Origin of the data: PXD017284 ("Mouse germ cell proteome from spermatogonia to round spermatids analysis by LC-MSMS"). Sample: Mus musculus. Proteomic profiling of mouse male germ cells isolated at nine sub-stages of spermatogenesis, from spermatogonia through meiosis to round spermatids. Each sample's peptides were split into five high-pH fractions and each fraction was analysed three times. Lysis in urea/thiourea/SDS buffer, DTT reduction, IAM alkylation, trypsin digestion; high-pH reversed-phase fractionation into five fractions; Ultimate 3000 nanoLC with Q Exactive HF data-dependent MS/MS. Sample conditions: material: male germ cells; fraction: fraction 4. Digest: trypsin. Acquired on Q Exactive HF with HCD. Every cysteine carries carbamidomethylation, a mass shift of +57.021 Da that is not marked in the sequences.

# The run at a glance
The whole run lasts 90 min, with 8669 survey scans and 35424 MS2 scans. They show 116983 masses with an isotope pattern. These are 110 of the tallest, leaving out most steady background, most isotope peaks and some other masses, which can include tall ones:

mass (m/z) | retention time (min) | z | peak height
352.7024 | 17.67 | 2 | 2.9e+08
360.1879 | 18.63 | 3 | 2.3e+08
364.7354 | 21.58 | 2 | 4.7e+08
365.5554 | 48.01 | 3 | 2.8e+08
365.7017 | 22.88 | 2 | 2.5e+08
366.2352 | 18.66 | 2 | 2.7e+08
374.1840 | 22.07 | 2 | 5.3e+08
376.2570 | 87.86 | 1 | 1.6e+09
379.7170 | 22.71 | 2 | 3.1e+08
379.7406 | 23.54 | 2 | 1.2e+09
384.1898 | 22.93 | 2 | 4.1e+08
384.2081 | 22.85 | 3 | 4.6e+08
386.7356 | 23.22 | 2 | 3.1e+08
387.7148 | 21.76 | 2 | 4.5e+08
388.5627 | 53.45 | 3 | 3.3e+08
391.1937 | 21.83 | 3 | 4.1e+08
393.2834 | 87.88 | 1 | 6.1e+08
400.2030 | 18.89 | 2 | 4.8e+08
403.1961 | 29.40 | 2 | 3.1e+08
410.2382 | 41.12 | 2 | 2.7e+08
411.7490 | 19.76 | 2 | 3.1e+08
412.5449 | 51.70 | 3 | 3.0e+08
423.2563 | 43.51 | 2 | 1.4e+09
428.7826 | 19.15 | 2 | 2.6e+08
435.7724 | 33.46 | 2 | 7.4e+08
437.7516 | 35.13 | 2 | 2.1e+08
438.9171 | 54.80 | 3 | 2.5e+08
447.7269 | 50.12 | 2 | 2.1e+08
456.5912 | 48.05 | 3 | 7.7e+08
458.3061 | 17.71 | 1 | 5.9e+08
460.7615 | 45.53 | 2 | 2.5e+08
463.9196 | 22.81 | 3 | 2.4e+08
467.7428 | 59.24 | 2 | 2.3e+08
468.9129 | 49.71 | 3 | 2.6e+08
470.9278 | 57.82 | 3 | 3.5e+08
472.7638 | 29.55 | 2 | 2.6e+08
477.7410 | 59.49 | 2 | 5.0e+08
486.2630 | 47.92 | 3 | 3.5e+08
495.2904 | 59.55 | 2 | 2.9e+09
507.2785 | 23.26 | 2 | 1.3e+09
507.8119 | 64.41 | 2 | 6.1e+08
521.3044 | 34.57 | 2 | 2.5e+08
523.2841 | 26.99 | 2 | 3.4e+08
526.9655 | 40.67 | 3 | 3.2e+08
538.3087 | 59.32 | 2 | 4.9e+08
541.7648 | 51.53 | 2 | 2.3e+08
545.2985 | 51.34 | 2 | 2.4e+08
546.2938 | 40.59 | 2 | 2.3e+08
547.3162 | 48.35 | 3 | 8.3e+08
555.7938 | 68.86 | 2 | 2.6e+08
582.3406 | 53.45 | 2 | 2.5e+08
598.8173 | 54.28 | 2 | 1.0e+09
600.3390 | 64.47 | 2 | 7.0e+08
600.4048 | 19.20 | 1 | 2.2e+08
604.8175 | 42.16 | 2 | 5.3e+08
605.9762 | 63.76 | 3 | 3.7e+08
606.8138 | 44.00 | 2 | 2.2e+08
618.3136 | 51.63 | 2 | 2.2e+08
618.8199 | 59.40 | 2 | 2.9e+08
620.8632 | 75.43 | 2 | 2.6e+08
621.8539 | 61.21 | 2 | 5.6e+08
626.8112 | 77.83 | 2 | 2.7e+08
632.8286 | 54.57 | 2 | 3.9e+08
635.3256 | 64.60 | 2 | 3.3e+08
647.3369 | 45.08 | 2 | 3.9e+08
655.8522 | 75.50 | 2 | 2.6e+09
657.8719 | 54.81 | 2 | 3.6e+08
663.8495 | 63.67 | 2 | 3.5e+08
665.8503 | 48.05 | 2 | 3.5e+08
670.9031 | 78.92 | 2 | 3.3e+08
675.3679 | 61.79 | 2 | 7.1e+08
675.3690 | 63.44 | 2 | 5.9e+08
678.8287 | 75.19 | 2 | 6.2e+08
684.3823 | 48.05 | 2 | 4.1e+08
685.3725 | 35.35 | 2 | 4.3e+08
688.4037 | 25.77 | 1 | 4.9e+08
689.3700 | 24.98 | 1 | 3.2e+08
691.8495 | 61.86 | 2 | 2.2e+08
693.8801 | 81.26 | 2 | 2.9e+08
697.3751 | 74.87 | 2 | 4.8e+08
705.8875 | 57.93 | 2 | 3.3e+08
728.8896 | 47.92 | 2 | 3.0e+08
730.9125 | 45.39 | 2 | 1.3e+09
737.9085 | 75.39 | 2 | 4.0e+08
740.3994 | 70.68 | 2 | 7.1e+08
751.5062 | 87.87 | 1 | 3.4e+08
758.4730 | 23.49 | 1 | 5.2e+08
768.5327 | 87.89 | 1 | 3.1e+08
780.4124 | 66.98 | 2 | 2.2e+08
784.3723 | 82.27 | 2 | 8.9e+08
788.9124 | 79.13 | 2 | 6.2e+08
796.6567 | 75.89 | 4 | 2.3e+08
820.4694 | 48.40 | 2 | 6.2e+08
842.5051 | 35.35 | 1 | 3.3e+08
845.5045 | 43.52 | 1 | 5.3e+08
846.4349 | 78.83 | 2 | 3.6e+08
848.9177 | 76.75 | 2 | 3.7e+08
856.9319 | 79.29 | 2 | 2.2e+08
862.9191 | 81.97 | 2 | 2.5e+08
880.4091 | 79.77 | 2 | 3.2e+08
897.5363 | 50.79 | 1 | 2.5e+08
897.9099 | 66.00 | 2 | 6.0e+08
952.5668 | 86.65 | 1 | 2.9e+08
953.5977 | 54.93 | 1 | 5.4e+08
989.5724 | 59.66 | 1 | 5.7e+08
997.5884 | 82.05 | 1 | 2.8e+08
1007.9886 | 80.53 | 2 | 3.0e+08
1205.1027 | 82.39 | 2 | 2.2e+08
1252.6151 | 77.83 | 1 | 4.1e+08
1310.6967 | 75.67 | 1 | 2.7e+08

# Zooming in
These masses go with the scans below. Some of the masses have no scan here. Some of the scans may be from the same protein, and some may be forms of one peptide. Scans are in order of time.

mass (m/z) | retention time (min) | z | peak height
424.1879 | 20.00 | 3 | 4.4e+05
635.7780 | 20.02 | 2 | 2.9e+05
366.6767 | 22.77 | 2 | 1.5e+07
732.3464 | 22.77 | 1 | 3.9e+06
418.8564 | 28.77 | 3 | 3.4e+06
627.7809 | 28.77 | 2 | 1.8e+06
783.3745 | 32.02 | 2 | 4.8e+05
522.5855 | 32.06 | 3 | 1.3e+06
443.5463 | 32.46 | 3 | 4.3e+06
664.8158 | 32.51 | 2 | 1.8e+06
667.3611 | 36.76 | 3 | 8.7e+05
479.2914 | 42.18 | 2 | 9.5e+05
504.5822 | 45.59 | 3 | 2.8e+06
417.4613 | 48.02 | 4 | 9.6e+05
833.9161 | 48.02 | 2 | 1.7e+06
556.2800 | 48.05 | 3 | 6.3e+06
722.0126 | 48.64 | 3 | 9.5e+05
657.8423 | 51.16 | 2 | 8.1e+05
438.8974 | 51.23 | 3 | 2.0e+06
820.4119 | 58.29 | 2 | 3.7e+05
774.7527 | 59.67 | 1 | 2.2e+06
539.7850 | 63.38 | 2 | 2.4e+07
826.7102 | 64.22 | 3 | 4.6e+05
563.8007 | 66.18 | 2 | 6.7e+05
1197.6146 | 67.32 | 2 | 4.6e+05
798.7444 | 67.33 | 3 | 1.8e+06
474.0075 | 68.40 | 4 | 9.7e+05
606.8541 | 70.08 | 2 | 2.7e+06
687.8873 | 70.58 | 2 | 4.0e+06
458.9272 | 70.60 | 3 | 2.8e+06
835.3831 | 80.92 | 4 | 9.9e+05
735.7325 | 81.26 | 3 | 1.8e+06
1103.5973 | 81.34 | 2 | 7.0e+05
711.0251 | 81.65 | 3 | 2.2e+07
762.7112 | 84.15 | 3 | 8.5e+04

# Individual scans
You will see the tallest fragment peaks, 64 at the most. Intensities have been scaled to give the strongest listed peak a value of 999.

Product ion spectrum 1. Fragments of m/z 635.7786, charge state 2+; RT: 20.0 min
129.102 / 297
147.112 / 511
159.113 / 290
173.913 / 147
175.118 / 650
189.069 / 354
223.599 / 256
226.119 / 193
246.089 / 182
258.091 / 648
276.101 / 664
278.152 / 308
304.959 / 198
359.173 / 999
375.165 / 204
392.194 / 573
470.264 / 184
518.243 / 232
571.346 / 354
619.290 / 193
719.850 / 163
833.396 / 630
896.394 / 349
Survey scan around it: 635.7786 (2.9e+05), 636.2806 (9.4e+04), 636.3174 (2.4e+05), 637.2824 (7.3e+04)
Annotated peaks: 147.112 y1, 518.243 y4, 896.394 y8, 189.069 b2, 276.101 b3, 375.165 b4, 129.102 y1-H2O, 258.091 b3-H2O
First choice: MGSVSSGFHSM(+15.99)K (confidence 90%)
From: HORMA domain-containing protein 2 (Hormad2, Q5SQP1)

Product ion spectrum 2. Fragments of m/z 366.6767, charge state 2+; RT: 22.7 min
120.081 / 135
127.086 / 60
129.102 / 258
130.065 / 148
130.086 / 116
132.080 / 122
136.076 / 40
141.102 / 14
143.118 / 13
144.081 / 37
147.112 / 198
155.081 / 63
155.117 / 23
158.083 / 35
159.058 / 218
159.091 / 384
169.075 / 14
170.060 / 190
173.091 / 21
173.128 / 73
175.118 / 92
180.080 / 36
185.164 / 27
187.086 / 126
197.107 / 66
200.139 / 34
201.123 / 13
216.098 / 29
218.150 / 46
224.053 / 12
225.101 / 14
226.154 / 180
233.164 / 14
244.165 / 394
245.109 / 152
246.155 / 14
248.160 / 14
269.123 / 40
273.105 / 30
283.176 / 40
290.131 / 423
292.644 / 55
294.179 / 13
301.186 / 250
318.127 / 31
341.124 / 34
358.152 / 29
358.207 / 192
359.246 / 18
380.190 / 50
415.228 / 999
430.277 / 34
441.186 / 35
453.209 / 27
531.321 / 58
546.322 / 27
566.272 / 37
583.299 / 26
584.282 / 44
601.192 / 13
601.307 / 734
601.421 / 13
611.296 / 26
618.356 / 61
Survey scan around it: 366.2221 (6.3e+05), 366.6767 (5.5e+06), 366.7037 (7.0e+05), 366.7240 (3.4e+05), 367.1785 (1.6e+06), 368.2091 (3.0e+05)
Annotated peaks: 147.112 y1, 244.165 y2, 301.186 y3, 358.207 y4, 415.228 y5, 601.307 y6, 318.127 b2, 129.102 y1-H2O, 130.086 y1-NH3, 226.154 y2-H2O, 283.176 y3-H2O, 584.282 y6-NH3, 292.644 y6-NH3++, 290.131 a2, 127.086 internal GP-CO, 155.081 internal GP, 269.123 internal GGGP, 358.152 internal WGGG, 159.091 imm W
First choice: MWGGGPK (confidence 99%)
From: DNA-directed RNA polymerase III subunit RPC2 (Polr3b, P59470)

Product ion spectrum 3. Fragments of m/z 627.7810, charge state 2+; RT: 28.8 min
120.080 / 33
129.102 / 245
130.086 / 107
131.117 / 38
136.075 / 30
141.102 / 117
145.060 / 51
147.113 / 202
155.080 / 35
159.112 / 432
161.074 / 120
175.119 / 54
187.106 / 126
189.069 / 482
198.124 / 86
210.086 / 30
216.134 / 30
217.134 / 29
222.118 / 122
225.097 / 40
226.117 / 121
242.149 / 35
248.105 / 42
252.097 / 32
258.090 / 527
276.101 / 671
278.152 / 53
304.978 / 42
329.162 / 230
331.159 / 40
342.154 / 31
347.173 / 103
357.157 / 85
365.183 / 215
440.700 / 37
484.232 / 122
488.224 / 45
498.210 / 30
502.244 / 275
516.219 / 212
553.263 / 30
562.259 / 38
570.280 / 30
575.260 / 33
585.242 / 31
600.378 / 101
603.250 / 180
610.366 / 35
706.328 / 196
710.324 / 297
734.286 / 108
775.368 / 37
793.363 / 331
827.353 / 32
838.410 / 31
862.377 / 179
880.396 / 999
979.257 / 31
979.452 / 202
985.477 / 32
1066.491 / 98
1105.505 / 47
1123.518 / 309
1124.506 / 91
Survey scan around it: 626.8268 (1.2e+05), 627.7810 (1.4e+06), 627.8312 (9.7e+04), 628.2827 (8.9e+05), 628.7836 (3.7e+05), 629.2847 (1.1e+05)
Compared with scan 1, the neutral mass is about 16.00 Da lighter. Recurring here: scan 1's b2, b3 and y1. Moved by the same mass: that scan's y4 to 502.244, y8 to 880.396.
Annotated peaks: 147.113 y1, 278.152 y2, 365.183 y3, 502.244 y4, 706.328 y6, 793.363 y7, 880.396 y8, 440.700 y8++, 979.452 y9, 1066.491 y10, 1123.518 y11, 562.259 y11++, 189.069 b2, 276.101 b3, 129.102 y1-H2O, 130.086 y1-NH3, 347.173 y3-H2O, 484.232 y4-H2O, 862.377 y8-H2O, 1105.505 y11-H2O, 553.263 y11-H2O++, 258.090 b3-H2O, 357.157 b4-H2O, 161.074 a2, 248.105 a3, 145.060 internal GS, 159.112 internal SV-CO, 187.106 internal SV, 225.097 internal HS, 331.159 internal GSVS, 342.154 internal GFH, 120.080 imm F
First choice: MGSVSSGFHSMK (confidence 99%)
From: HORMA domain-containing protein 2 (Hormad2, Q5SQP1)

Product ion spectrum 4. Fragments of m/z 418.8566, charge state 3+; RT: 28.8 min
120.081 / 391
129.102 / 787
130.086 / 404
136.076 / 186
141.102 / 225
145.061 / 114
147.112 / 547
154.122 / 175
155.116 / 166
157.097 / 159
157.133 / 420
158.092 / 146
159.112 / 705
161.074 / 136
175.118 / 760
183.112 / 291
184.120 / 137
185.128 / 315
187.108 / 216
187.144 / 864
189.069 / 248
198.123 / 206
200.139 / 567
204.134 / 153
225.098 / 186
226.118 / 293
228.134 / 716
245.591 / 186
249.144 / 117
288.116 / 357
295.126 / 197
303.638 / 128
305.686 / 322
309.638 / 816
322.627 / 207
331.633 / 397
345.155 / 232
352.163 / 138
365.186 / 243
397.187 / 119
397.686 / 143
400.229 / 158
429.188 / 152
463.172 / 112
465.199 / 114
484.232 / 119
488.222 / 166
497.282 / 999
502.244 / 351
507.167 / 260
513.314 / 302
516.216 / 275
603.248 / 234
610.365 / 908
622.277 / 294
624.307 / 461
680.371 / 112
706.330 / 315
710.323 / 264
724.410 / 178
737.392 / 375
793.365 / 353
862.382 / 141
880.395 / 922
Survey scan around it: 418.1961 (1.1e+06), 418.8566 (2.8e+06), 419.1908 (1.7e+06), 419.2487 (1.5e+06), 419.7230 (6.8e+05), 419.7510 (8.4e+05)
The same neutral mass as scan 3, in a different charge state and at about the same time. Recurring here: that scan's b2, y1, y3, y4, y6, y7 and y8.
Annotated peaks: 147.112 y1, 365.186 y3, 502.244 y4, 706.330 y6, 793.365 y7, 397.187 y7++, 880.395 y8, 189.069 b2, 129.102 y1-H2O, 130.086 y1-NH3, 484.232 y4-H2O, 345.155 y6-NH3++, 862.382 y8-H2O, 161.074 a2, 429.188 internal SGFH, 120.081 imm F
First choice: MGSVSSGFHSMK (confidence 99%)
From: HORMA domain-containing protein 2 (Hormad2, Q5SQP1)

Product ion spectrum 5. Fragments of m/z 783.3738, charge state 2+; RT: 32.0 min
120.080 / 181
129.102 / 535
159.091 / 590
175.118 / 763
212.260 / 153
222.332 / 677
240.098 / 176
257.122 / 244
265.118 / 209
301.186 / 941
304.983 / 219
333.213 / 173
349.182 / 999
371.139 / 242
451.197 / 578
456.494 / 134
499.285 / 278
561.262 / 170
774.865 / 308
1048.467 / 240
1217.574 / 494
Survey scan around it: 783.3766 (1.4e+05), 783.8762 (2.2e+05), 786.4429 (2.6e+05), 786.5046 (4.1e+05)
Annotated peaks: 175.118 y1, 349.182 y3, 561.262 y5, 257.122 b2, 1217.574 b10, 1048.467 y9-NH3, 240.098 b2-NH3, 371.139 b3-NH3, 774.865 precursor-NH3++, 120.080 imm F
First choice: QQMIFSNRPDSSR (confidence 90%)
From: Histone-lysine N-methyltransferase SETD2 (Setd2, E9Q5F9)

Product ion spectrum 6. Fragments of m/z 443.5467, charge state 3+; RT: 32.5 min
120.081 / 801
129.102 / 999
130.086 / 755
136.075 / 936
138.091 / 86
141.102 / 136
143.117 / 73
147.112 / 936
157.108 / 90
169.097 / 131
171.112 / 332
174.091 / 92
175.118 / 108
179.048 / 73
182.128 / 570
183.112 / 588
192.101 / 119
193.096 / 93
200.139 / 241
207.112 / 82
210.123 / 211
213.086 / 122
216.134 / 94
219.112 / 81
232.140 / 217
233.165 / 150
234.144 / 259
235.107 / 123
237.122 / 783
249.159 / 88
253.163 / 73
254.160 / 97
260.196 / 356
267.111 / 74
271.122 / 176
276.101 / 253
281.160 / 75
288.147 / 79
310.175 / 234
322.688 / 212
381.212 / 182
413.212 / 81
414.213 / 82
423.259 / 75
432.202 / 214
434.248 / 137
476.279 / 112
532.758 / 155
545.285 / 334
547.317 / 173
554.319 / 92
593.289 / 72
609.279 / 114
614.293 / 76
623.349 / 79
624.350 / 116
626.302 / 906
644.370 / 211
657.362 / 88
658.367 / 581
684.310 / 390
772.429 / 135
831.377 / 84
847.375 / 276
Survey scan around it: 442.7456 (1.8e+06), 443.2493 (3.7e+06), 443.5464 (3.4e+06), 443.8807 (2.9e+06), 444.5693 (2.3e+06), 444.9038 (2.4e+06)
Annotated peaks: 147.112 y1, 234.144 y2, 381.212 y3, 593.289 y5, 532.758 y9++, 614.293 y10++, 129.102 y1-H2O, 130.086 y1-NH3, 216.134 y2-H2O, 288.147 y5-H2O++, 237.122 a2, 120.081 imm F, 136.075 imm Y
First choice: TYMRPSPDFSK (confidence 99%)
From: Tyrosyl-DNA phosphodiesterase 1 (Tdp1, Q8BJ37)
Probable second peptide in the scan: LGAPALTSR (2+, m/z 443.26): 171.112 b2, 175.118 y1, 476.279 y4, 547.317 y5, 644.370 y6, 772.429 y8

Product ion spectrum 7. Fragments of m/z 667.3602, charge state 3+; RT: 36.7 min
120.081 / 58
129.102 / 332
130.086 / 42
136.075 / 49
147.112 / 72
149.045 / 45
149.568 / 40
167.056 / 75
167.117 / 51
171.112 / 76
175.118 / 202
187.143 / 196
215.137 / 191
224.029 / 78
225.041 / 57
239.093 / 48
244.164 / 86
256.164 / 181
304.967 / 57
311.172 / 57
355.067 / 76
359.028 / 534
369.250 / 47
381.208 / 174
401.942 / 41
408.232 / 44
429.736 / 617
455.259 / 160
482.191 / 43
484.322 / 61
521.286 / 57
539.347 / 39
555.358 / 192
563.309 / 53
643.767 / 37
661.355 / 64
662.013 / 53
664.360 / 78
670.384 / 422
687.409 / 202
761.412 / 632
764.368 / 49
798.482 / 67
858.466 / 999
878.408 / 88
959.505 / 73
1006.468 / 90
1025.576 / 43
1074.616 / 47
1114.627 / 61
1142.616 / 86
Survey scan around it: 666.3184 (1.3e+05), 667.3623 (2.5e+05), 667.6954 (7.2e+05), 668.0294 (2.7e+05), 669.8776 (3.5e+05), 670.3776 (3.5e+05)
Annotated peaks: 175.118 y1, 563.309 y5, 664.360 y6, 761.412 y7, 381.208 y7++, 858.466 y8, 429.736 y8++, 959.505 y9, 484.322 b4, 555.358 b5, 670.384 b6, 798.482 b7, 521.286 b9++, 1142.616 b10, 455.259 b8-H2O++, 661.355 precursor-H2O+++, 187.143 internal LT-CO, 215.137 internal LT
First choice: RLTLADKENTPPTLSSTR (confidence 99%)
From: Ribonucleoside-diphosphate reductase subunit M2 (Rrm2, P11157)

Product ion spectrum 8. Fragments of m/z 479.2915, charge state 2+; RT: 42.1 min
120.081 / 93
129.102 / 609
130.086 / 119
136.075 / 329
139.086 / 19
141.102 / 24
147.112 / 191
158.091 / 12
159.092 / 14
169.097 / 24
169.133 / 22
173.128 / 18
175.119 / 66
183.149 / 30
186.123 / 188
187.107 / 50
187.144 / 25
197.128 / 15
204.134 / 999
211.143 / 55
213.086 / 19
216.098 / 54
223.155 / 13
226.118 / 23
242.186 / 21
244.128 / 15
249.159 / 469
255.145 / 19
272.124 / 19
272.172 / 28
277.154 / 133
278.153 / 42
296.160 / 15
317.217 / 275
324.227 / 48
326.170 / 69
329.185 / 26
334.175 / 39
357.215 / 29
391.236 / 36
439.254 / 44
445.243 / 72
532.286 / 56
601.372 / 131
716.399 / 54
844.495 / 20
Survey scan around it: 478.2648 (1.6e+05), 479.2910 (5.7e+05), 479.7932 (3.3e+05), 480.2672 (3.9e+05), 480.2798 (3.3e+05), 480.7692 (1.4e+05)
Annotated peaks: 147.112 y1, 278.153 y2, 391.236 y3, 601.372 y5, 716.399 y6, 844.495 y7, 242.186 b2, 357.215 b3, 129.102 y1-H2O, 130.086 y1-NH3
First choice: LKDPLLMK (confidence 90%)
From: Kinesin-associated protein 3 (Kifap3, P70188)

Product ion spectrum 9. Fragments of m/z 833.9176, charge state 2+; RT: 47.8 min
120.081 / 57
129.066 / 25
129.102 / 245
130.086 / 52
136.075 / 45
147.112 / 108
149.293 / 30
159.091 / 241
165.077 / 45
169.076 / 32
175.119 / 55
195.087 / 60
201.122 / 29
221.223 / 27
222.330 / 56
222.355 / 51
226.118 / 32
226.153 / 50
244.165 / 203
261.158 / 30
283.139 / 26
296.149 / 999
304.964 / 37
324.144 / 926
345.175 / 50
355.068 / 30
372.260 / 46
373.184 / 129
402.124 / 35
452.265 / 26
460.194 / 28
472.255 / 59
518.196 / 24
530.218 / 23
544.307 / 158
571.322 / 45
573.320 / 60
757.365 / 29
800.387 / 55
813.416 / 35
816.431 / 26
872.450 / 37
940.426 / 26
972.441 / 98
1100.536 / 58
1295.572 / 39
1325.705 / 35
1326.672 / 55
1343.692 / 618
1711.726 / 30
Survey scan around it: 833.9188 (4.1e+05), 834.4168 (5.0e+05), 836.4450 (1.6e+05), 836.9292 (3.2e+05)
Annotated peaks: 147.112 y1, 244.165 y2, 372.260 y3, 544.307 y5, 872.450 y8, 1343.692 y12, 324.144 b2, 1295.572 b11, 129.102 y1-H2O, 130.086 y1-NH3, 226.153 y2-H2O, 1326.672 y12-NH3, 296.149 a2, 373.184 internal PFQ, 402.124 internal NDGD, 472.255 internal PFQV, 571.322 internal PFQVV, 120.081 imm F, 159.091 imm W
First choice: HWPFQVVNDGDKPK (confidence 90%)
From: Heat shock 70 kDa protein 1A (Hspa1a, Q61696) (or a close relative)

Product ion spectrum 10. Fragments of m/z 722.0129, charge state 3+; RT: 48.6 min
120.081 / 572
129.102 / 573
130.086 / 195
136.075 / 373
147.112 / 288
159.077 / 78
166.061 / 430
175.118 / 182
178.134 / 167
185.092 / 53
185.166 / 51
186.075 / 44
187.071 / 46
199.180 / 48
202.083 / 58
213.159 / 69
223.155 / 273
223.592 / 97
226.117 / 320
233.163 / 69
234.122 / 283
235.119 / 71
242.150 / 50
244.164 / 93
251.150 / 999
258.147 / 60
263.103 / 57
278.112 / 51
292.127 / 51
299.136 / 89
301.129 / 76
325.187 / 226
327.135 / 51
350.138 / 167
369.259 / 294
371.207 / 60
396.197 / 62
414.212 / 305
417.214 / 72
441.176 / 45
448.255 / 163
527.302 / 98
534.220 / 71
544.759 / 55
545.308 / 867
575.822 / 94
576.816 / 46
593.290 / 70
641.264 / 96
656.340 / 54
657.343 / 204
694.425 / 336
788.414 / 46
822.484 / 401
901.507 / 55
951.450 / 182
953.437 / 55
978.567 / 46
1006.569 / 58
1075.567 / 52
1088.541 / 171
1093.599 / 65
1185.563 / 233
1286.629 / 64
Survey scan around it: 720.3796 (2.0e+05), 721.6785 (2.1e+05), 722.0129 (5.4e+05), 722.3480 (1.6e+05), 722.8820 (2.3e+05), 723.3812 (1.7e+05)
Annotated peaks: 147.112 y1, 448.255 y4, 545.308 y5, 951.450 y8, 544.759 y9++, 1185.563 y10, 593.290 y10++, 1286.629 y11, 251.150 b2, 414.212 b3, 129.102 y1-H2O, 130.086 y1-NH3, 656.340 y6-NH3, 396.197 b3-H2O, 223.155 a2, 202.083 internal NS, 226.117 internal QP, 235.119 internal PH, 278.112 internal YN, 292.127 internal YQ, 299.136 internal YY-CO, 301.129 internal HY, 327.135 internal YY, 441.176 internal YYN, 641.264 internal PHDYQ, 120.081 imm F, 136.075 imm Y, 657.343 y6-NH3 iso1
First choice: LHYYNSVTPHDYQPPGFK selected as M+1 (confidence 99%)
From: HORMA domain-containing protein 2 (Hormad2, Q5SQP1)

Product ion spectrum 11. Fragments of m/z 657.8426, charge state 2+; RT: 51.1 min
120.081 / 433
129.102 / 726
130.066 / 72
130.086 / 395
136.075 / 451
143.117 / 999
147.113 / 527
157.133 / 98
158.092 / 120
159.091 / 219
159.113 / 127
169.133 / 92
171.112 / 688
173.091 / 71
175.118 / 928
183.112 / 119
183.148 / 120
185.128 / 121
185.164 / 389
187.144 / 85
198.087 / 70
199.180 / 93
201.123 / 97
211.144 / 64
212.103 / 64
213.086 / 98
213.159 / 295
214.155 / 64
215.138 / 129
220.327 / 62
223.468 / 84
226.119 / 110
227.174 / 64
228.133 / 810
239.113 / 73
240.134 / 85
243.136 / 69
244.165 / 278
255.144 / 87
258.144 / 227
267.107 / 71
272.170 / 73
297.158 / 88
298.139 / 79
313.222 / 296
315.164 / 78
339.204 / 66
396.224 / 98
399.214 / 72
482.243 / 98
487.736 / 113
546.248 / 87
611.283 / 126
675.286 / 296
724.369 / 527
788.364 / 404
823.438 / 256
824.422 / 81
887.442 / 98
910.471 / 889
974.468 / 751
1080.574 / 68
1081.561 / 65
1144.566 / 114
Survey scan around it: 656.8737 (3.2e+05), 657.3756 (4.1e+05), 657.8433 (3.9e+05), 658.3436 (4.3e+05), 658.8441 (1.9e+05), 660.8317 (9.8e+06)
Annotated peaks: 175.118 y1, 399.214 y3, 546.248 y4, 675.286 y5, 788.364 y6, 887.442 y7, 974.468 y8, 487.736 y8++, 1144.566 y10, 171.112 b2, 228.133 b3, 158.092 y1-NH3, 482.243 y4-CH4SO, 611.283 y5-CH4SO, 724.369 y6-CH4SO, 823.438 y7-CH4SO, 910.471 y8-CH4SO, 1080.574 y10-CH4SO, 143.117 a2, 240.134 internal GIS-H2O, 258.144 internal GIS
First choice: GLGISVLEM(+15.99)SHR (confidence 99%)
From: Phosphoserine aminotransferase (Psat1, Q99K85)

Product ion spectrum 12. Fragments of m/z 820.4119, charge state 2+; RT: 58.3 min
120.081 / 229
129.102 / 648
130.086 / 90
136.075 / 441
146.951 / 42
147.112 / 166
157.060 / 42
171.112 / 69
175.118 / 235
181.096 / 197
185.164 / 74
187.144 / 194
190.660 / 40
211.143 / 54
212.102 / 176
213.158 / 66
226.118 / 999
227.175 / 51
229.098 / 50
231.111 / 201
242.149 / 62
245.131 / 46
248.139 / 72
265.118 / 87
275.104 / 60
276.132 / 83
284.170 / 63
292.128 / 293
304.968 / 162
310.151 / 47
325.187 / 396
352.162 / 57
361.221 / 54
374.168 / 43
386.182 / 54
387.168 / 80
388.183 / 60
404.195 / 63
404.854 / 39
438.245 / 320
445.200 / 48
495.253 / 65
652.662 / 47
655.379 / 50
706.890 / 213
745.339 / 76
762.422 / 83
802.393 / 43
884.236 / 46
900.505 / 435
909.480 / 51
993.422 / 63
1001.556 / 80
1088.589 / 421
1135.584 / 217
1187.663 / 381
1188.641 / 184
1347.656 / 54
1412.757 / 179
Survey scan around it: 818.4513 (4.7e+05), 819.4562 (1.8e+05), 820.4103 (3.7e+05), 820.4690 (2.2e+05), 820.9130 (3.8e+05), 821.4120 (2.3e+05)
Annotated peaks: 147.112 y1, 284.170 y2, 438.245 y4, 762.422 y7, 909.480 y8, 1135.584 y10, 276.132 b2, 404.195 b3, 129.102 y1-H2O, 130.086 y1-NH3, 1347.656 y12-NH3, 386.182 b3-H2O, 387.168 b3-NH3, 248.139 a2, 120.081 imm F
First choice: QFQTPEFPNLPGHK (confidence 99%)
From: Spermatogenesis-associated protein 22 (Spata22, Q5SV06)

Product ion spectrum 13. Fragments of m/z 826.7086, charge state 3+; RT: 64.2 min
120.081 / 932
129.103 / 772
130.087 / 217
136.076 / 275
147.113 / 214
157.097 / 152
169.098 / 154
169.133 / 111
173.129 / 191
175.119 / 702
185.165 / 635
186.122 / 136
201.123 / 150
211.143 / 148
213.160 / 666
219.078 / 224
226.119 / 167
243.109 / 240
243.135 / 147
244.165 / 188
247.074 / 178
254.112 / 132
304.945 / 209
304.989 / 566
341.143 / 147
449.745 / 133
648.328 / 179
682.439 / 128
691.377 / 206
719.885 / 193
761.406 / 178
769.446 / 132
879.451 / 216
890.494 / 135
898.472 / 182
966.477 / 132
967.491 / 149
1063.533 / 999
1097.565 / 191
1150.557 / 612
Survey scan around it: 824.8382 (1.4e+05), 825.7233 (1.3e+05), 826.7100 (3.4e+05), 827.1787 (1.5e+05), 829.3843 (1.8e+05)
Annotated peaks: none
First choice: unknown

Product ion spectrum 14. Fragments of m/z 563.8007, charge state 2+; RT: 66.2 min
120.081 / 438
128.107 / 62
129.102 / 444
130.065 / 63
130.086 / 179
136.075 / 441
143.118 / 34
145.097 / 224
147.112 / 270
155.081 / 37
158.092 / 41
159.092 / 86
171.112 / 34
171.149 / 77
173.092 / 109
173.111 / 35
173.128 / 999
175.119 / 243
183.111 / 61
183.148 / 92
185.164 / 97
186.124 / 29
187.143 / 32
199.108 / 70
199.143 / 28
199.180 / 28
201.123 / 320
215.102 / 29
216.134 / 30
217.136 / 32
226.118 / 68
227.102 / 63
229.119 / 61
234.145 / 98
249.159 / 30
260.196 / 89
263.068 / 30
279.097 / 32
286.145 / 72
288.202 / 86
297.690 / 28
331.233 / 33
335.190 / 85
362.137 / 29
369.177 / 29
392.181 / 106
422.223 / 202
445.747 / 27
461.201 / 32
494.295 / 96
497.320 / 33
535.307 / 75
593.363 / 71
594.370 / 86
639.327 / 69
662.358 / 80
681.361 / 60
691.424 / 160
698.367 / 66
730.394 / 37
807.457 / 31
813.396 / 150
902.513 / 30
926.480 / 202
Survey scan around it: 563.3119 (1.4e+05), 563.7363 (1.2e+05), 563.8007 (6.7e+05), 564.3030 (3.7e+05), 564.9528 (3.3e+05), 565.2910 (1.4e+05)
Annotated peaks: 147.112 y1, 234.145 y2, 335.190 y3, 422.223 y4, 535.307 y5, 698.367 y6, 813.396 y7, 926.480 y8, 201.123 b2, 129.102 y1-H2O, 130.086 y1-NH3, 216.134 y2-H2O, 183.111 b2-H2O, 173.128 a2, 229.119 internal LD, 279.097 internal DY, 392.181 internal LDY, 136.075 imm Y
First choice: SILDYISTSK (confidence 99%)
From: COP9 signalosome complex subunit 2 (Cops2, P61202)

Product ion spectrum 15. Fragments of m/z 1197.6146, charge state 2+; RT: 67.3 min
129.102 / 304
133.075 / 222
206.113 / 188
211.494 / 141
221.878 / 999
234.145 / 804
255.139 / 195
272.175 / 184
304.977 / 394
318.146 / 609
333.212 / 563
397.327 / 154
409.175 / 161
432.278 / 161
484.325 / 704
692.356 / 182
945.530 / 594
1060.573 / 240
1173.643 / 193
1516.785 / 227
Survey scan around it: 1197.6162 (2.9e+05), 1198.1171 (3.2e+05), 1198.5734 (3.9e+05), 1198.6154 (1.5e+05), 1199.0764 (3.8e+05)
Annotated peaks: 234.145 y2, 333.212 y3, 432.278 y4, 945.530 y9, 1060.573 y10, 1173.643 y11, 1516.785 y14, 692.356 b6, 129.102 y1-H2O, 318.146 b3-H2O
First choice: YTALDKWTNQLN(+0.98)SLNQAVVSK (confidence 85%)
From: COP9 signalosome complex subunit 2 (Cops2, P61202)

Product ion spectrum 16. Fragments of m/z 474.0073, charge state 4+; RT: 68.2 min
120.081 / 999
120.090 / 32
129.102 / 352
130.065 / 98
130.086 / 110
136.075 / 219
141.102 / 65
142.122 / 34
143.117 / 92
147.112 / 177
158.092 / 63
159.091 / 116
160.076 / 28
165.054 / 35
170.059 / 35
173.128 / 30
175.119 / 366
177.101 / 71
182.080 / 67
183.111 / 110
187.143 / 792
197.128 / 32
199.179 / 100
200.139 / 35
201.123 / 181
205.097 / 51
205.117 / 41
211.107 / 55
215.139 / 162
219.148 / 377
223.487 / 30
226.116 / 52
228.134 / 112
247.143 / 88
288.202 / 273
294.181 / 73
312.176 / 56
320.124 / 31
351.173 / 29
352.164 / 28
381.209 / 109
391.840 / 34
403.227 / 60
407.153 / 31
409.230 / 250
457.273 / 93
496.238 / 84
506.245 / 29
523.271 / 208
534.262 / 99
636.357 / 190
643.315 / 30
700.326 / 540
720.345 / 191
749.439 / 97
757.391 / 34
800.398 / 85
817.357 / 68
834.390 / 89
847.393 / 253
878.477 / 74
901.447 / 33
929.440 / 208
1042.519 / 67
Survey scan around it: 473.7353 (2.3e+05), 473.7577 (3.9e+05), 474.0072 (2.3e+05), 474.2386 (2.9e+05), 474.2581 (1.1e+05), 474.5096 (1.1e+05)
Annotated peaks: 175.119 y1, 312.176 y2, 409.230 y3, 205.117 y3++, 523.271 y4, 636.357 y5, 749.439 y6, 878.477 y7, 215.139 b2, 158.092 y1-NH3, 506.245 y4-NH3, 197.128 b2-H2O, 187.143 a2, 120.081 imm F
First choice: TLGN(+0.98)GRPFAVELLNPHR selected as M+1 (confidence 90%)
From: tRNA pseudouridine synthase Pus10 (Pus10, Q9D3U0)

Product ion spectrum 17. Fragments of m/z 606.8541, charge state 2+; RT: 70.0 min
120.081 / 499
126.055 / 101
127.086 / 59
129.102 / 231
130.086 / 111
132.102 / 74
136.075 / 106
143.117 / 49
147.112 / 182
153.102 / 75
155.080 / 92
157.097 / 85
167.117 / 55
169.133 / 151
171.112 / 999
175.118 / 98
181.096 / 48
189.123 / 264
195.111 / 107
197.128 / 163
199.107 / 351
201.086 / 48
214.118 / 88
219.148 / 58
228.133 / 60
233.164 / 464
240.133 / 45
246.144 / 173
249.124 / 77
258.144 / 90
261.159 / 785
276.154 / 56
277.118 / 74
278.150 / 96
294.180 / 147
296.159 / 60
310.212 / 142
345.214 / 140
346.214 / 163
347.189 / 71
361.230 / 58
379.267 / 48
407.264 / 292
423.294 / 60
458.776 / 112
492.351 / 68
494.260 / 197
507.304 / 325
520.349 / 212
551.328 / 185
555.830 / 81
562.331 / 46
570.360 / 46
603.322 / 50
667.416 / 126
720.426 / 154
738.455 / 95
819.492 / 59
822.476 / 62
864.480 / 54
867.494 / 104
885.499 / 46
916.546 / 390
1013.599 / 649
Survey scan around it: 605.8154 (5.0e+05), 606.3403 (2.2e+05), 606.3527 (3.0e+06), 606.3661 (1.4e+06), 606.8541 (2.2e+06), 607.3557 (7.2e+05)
Annotated peaks: none
First choice: not identified

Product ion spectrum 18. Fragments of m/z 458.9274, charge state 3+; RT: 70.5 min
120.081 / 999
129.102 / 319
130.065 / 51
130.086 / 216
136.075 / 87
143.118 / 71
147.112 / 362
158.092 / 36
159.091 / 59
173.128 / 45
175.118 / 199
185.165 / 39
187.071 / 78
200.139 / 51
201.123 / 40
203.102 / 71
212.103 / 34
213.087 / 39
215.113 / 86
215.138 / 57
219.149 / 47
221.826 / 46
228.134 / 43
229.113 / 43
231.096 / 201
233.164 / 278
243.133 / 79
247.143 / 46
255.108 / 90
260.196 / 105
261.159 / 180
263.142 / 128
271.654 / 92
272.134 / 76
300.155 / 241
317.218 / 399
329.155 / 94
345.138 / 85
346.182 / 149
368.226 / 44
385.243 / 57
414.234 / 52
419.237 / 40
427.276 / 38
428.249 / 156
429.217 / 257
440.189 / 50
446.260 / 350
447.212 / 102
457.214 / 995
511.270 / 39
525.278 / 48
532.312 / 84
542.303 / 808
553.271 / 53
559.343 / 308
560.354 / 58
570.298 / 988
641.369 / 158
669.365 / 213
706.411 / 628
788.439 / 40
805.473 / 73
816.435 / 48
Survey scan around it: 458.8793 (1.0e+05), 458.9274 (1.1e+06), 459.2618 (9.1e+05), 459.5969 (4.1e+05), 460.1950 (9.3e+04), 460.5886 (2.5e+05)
Annotated peaks: 147.112 y1, 260.196 y2, 317.218 y3, 446.260 y4, 559.343 y5, 706.411 y6, 805.473 y7, 272.134 b2, 329.155 b3, 457.214 b4, 229.113 b4++, 570.298 b5, 669.365 b6, 816.435 b7, 129.102 y1-H2O, 130.086 y1-NH3, 428.249 y4-H2O, 255.108 b2-NH3, 440.189 b4-NH3, 553.271 b5-NH3, 429.217 a4, 542.303 a5, 641.369 a6, 788.439 a7, 187.071 internal EG, 215.138 internal LE-CO, 219.149 internal VF-CO, 233.164 internal FL-CO, 243.133 internal LE, 247.143 internal VF, 261.159 internal FL, 300.155 internal LEG, 120.081 imm F
First choice: DRGQLVFLEGLK (confidence 99%)
From: Elongator complex protein 6 (Elp6, Q8BK75)

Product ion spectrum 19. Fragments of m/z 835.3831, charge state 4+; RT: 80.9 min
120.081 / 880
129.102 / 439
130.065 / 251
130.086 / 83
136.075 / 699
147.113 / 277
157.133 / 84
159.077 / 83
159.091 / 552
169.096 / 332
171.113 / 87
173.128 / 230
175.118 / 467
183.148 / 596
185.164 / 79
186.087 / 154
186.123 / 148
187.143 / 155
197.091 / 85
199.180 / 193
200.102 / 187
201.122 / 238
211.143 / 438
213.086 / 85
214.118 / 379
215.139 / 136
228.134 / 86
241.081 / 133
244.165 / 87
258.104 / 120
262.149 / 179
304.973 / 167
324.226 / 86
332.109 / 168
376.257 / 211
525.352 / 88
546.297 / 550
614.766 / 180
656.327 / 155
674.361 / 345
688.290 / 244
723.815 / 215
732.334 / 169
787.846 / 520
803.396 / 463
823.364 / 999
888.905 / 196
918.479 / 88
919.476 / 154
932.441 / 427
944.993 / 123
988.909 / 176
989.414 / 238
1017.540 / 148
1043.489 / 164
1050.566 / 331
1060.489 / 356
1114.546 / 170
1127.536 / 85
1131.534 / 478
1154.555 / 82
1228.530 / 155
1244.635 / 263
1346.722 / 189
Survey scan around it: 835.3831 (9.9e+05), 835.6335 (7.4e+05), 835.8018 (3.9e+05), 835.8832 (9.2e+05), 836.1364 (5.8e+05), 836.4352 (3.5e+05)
Annotated peaks: 175.118 y1, 546.297 y6, 674.361 y7, 803.396 y8, 932.441 y9, 1060.489 y10, 1131.534 y11, 1244.635 y12, 1228.530 b10, 614.766 b10++, 688.290 b11++, 723.815 b12++, 787.846 b13++, 823.364 b14++, 988.909 b17-H2O++, 989.414 b17-NH3++, 159.077 internal SA, 171.113 internal AV, 186.087 internal QG, 200.102 internal AQ, 120.081 imm F, 136.075 imm Y
First choice: MVCHGEHTYLFAQAMMSVLAQEEQGGSAVR selected as M+1 (confidence 90%)
From: Negative elongation factor D (Nelfcd, Q922L6)

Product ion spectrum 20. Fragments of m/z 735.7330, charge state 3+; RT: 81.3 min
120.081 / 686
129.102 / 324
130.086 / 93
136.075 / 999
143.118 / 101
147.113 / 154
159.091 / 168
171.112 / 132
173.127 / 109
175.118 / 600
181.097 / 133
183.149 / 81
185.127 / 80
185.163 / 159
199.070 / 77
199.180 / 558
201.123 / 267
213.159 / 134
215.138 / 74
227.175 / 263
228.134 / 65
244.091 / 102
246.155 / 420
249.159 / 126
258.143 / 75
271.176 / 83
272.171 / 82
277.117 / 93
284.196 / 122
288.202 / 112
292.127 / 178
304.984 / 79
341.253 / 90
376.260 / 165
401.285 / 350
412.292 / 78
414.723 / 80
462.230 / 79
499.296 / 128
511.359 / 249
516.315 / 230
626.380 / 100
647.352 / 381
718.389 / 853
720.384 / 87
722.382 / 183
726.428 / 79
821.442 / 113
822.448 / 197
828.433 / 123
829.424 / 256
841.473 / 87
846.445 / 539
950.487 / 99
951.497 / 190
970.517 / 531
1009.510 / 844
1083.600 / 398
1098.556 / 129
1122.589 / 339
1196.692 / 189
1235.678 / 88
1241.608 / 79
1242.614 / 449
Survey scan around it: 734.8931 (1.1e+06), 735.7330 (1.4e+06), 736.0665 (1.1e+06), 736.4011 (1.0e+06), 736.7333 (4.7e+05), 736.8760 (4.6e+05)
Annotated peaks: 175.118 y1, 288.202 y2, 401.285 y3, 516.315 y4, 647.352 y5, 718.389 y6, 846.445 y7, 1009.510 y8, 1122.589 y9, 1235.678 y10, 341.253 b3, 412.292 b4, 511.359 b5, 626.380 b6, 841.473 b8, 970.517 b9, 1083.600 b10, 1196.692 b11, 271.176 y2-NH3, 828.433 y7-H2O, 829.424 y7-NH3, 414.723 y7-H2O++, 950.487 b17-H2O++, 143.118 internal AV-CO, 171.112 internal AV, 185.127 internal IA, 185.163 internal VI-CO, 213.159 internal VI, 244.091 internal DQ, 292.127 internal YQ, 136.075 imm Y
First choice: KVIAVDQSEILYQAMDIIR (confidence 99%)
From: Protein arginine N-methyltransferase 3 (Prmt3, Q922H1)
Probable second peptide in the scan: LLGSFEVFITDAR (2+, m/z 734.39): 227.175 b2, 246.155 y2, 284.196 b3, 462.230 y4, 722.382 y6, 821.442 y7, 1241.608 y11

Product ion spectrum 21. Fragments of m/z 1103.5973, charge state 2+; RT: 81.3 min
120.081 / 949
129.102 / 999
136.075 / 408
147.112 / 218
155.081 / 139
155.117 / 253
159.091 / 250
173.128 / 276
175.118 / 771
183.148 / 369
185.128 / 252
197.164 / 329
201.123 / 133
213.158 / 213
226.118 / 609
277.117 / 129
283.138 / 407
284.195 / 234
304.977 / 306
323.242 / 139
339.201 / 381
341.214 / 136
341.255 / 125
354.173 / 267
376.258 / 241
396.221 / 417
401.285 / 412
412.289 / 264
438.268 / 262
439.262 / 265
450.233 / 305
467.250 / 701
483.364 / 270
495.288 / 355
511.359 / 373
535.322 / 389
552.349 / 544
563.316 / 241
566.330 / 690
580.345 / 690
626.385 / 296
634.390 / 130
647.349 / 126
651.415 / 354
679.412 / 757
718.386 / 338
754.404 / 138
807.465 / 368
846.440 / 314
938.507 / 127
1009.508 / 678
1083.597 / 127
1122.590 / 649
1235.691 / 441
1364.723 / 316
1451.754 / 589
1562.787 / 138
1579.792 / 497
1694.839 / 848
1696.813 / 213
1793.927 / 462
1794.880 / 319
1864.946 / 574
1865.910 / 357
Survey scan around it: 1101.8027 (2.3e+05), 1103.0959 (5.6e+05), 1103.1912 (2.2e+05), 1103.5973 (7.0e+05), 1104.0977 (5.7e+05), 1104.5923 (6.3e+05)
Annotated peaks: 175.118 y1, 401.285 y3, 647.349 y5, 718.386 y6, 846.440 y7, 1009.508 y8, 1122.590 y9, 1235.691 y10, 1364.723 y11, 1451.754 y12, 1579.792 y13, 1694.839 y14, 1793.927 y15, 1864.946 y16, 341.255 b3, 412.289 b4, 511.359 b5, 626.385 b6, 1083.597 b10, 1562.787 y13-NH3, 323.242 b3-H2O, 483.364 a5, 284.195 internal VIA, 136.075 imm Y
First choice: KVIAVDQSEILYQAMDIIR selected as M+1 (confidence 99%)
From: Protein arginine N-methyltransferase 3 (Prmt3, Q922H1)

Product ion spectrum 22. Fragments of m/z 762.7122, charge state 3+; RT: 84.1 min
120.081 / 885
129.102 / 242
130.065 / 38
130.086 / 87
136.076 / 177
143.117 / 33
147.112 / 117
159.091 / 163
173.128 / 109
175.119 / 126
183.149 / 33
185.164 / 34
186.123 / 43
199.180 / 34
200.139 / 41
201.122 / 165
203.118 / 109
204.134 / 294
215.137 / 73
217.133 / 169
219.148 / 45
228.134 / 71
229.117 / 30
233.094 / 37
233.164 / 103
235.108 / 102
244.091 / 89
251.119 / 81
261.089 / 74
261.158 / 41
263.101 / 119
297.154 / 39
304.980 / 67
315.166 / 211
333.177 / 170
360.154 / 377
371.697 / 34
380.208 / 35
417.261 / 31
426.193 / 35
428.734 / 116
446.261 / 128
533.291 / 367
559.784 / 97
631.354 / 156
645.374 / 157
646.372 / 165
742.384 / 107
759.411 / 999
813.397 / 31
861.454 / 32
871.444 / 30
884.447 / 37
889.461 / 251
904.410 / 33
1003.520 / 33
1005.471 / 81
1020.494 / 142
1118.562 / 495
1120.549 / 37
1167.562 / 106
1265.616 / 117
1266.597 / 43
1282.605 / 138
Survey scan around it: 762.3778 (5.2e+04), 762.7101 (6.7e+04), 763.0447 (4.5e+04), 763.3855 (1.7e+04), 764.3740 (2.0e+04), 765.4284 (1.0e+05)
Annotated peaks: 147.112 y1, 204.134 y2, 333.177 y3, 446.261 y4, 533.291 y5, 646.372 y6, 889.461 y8, 1020.494 y9, 1167.562 y10, 1282.605 y11, 261.158 b2, 417.261 b3, 645.374 b5, 759.411 b6, 380.208 b6++, 428.734 b7++, 1003.520 b8, 1118.562 b9, 559.784 b9++, 1265.616 b10, 129.102 y1-H2O, 130.086 y1-NH3, 186.123 y2-H2O, 315.166 y3-H2O, 871.444 y8-H2O, 742.384 b6-NH3, 371.697 b6-NH3++, 233.164 a2, 173.128 internal IS-CO, 200.139 internal NI-CO, 201.122 internal IS, 228.134 internal NI, 229.117 internal VE, 233.094 internal ME-CO, 235.108 internal FD-CO, 244.091 internal EN, 261.089 internal ME, 263.101 internal FD, 360.154 internal PFD, 120.081 imm F
First choice: IFRVENPFDFMENISLEGK selected as M+1 (confidence 99%)
From: Ribonucleoside-diphosphate reductase subunit M2 (Rrm2, P11157)

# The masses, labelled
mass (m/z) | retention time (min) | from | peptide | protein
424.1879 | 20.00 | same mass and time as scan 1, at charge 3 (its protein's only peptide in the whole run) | MGSVSSGFHSM(+15.99)K | Hormad2 (rests on one peptide)
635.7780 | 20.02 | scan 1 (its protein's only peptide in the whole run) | MGSVSSGFHSM(+15.99)K | Hormad2 (rests on one peptide)
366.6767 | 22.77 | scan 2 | MWGGGPK | Polr3b
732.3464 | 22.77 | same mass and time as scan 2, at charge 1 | MWGGGPK | Polr3b
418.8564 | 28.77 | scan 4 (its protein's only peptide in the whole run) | MGSVSSGFHSMK | Hormad2 (rests on one peptide)
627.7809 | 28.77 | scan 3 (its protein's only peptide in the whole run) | MGSVSSGFHSMK | Hormad2 (rests on one peptide)
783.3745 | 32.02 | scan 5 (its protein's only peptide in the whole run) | QQMIFSNRPDSSR | Setd2 (rests on one peptide)
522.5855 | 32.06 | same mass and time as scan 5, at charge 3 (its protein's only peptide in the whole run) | QQMIFSNRPDSSR | Setd2 (rests on one peptide)
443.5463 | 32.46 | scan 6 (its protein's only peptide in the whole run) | TYMRPSPDFSK | Tdp1 (rests on one peptide)
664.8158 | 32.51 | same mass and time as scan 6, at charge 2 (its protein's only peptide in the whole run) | TYMRPSPDFSK | Tdp1 (rests on one peptide)
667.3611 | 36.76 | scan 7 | RLTLADKENTPPTLSSTR | Rrm2
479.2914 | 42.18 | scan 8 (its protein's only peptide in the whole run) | LKDPLLMK | Kifap3 (rests on one peptide)
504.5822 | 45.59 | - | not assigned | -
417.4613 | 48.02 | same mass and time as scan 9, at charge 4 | HWPFQVVNDGDKPK | Hspa1a (or a close relative)
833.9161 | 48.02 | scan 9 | HWPFQVVNDGDKPK | Hspa1a (or a close relative)
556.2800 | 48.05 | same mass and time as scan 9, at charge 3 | HWPFQVVNDGDKPK | Hspa1a (or a close relative)
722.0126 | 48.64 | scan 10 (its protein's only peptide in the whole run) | LHYYNSVTPHDYQPPGFK selected as M+1 | Hormad2 (rests on one peptide)
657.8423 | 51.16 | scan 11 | GLGISVLEM(+15.99)SHR | Psat1
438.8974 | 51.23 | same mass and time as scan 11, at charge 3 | GLGISVLEM(+15.99)SHR | Psat1
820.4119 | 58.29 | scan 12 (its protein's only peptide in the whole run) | QFQTPEFPNLPGHK | Spata22 (rests on one peptide)
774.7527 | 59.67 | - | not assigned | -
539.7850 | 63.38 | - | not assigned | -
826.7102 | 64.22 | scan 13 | not assigned | -
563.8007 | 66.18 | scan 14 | SILDYISTSK | Cops2
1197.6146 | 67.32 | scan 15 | YTALDKWTNQLN(+0.98)SLNQAVVSK | Cops2
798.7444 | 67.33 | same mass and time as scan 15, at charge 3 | YTALDKWTNQLN(+0.98)SLNQAVVSK | Cops2
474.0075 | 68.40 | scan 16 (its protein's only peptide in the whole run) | TLGN(+0.98)GRPFAVELLNPHR selected as M+1 | Pus10 (rests on one peptide)
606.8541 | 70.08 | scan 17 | not assigned | -
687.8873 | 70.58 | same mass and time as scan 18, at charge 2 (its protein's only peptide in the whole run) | DRGQLVFLEGLK | Elp6 (rests on one peptide)
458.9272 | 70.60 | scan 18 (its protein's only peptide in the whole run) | DRGQLVFLEGLK | Elp6 (rests on one peptide)
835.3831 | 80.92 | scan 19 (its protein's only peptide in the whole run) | MVCHGEHTYLFAQAMMSVLAQEEQGGSAVR selected as M+1 | Nelfcd (rests on one peptide)
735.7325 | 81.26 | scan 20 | KVIAVDQSEILYQAMDIIR | Prmt3
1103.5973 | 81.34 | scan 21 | KVIAVDQSEILYQAMDIIR selected as M+1 | Prmt3
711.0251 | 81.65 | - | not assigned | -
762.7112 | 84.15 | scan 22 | IFRVENPFDFMENISLEGK selected as M+1 | Rrm2

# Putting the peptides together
- Scans 1, 3, 4 and 10: 2 peptides of HORMA domain-containing protein 2 (Hormad2, Q5SQP1). These scans cover residues 182-199 and 218-229 of its 306 residues.
- Scans 7 and 22: 2 peptides of Ribonucleoside-diphosphate reductase subunit M2 (Rrm2, P11157). These scans cover residues 24-41 and 341-359 of its 390 residues.
- Scans 14 and 15: 2 peptides of COP9 signalosome complex subunit 2 (Cops2, P61202). These scans cover residues 114-123 and 421-441 of its 443 residues.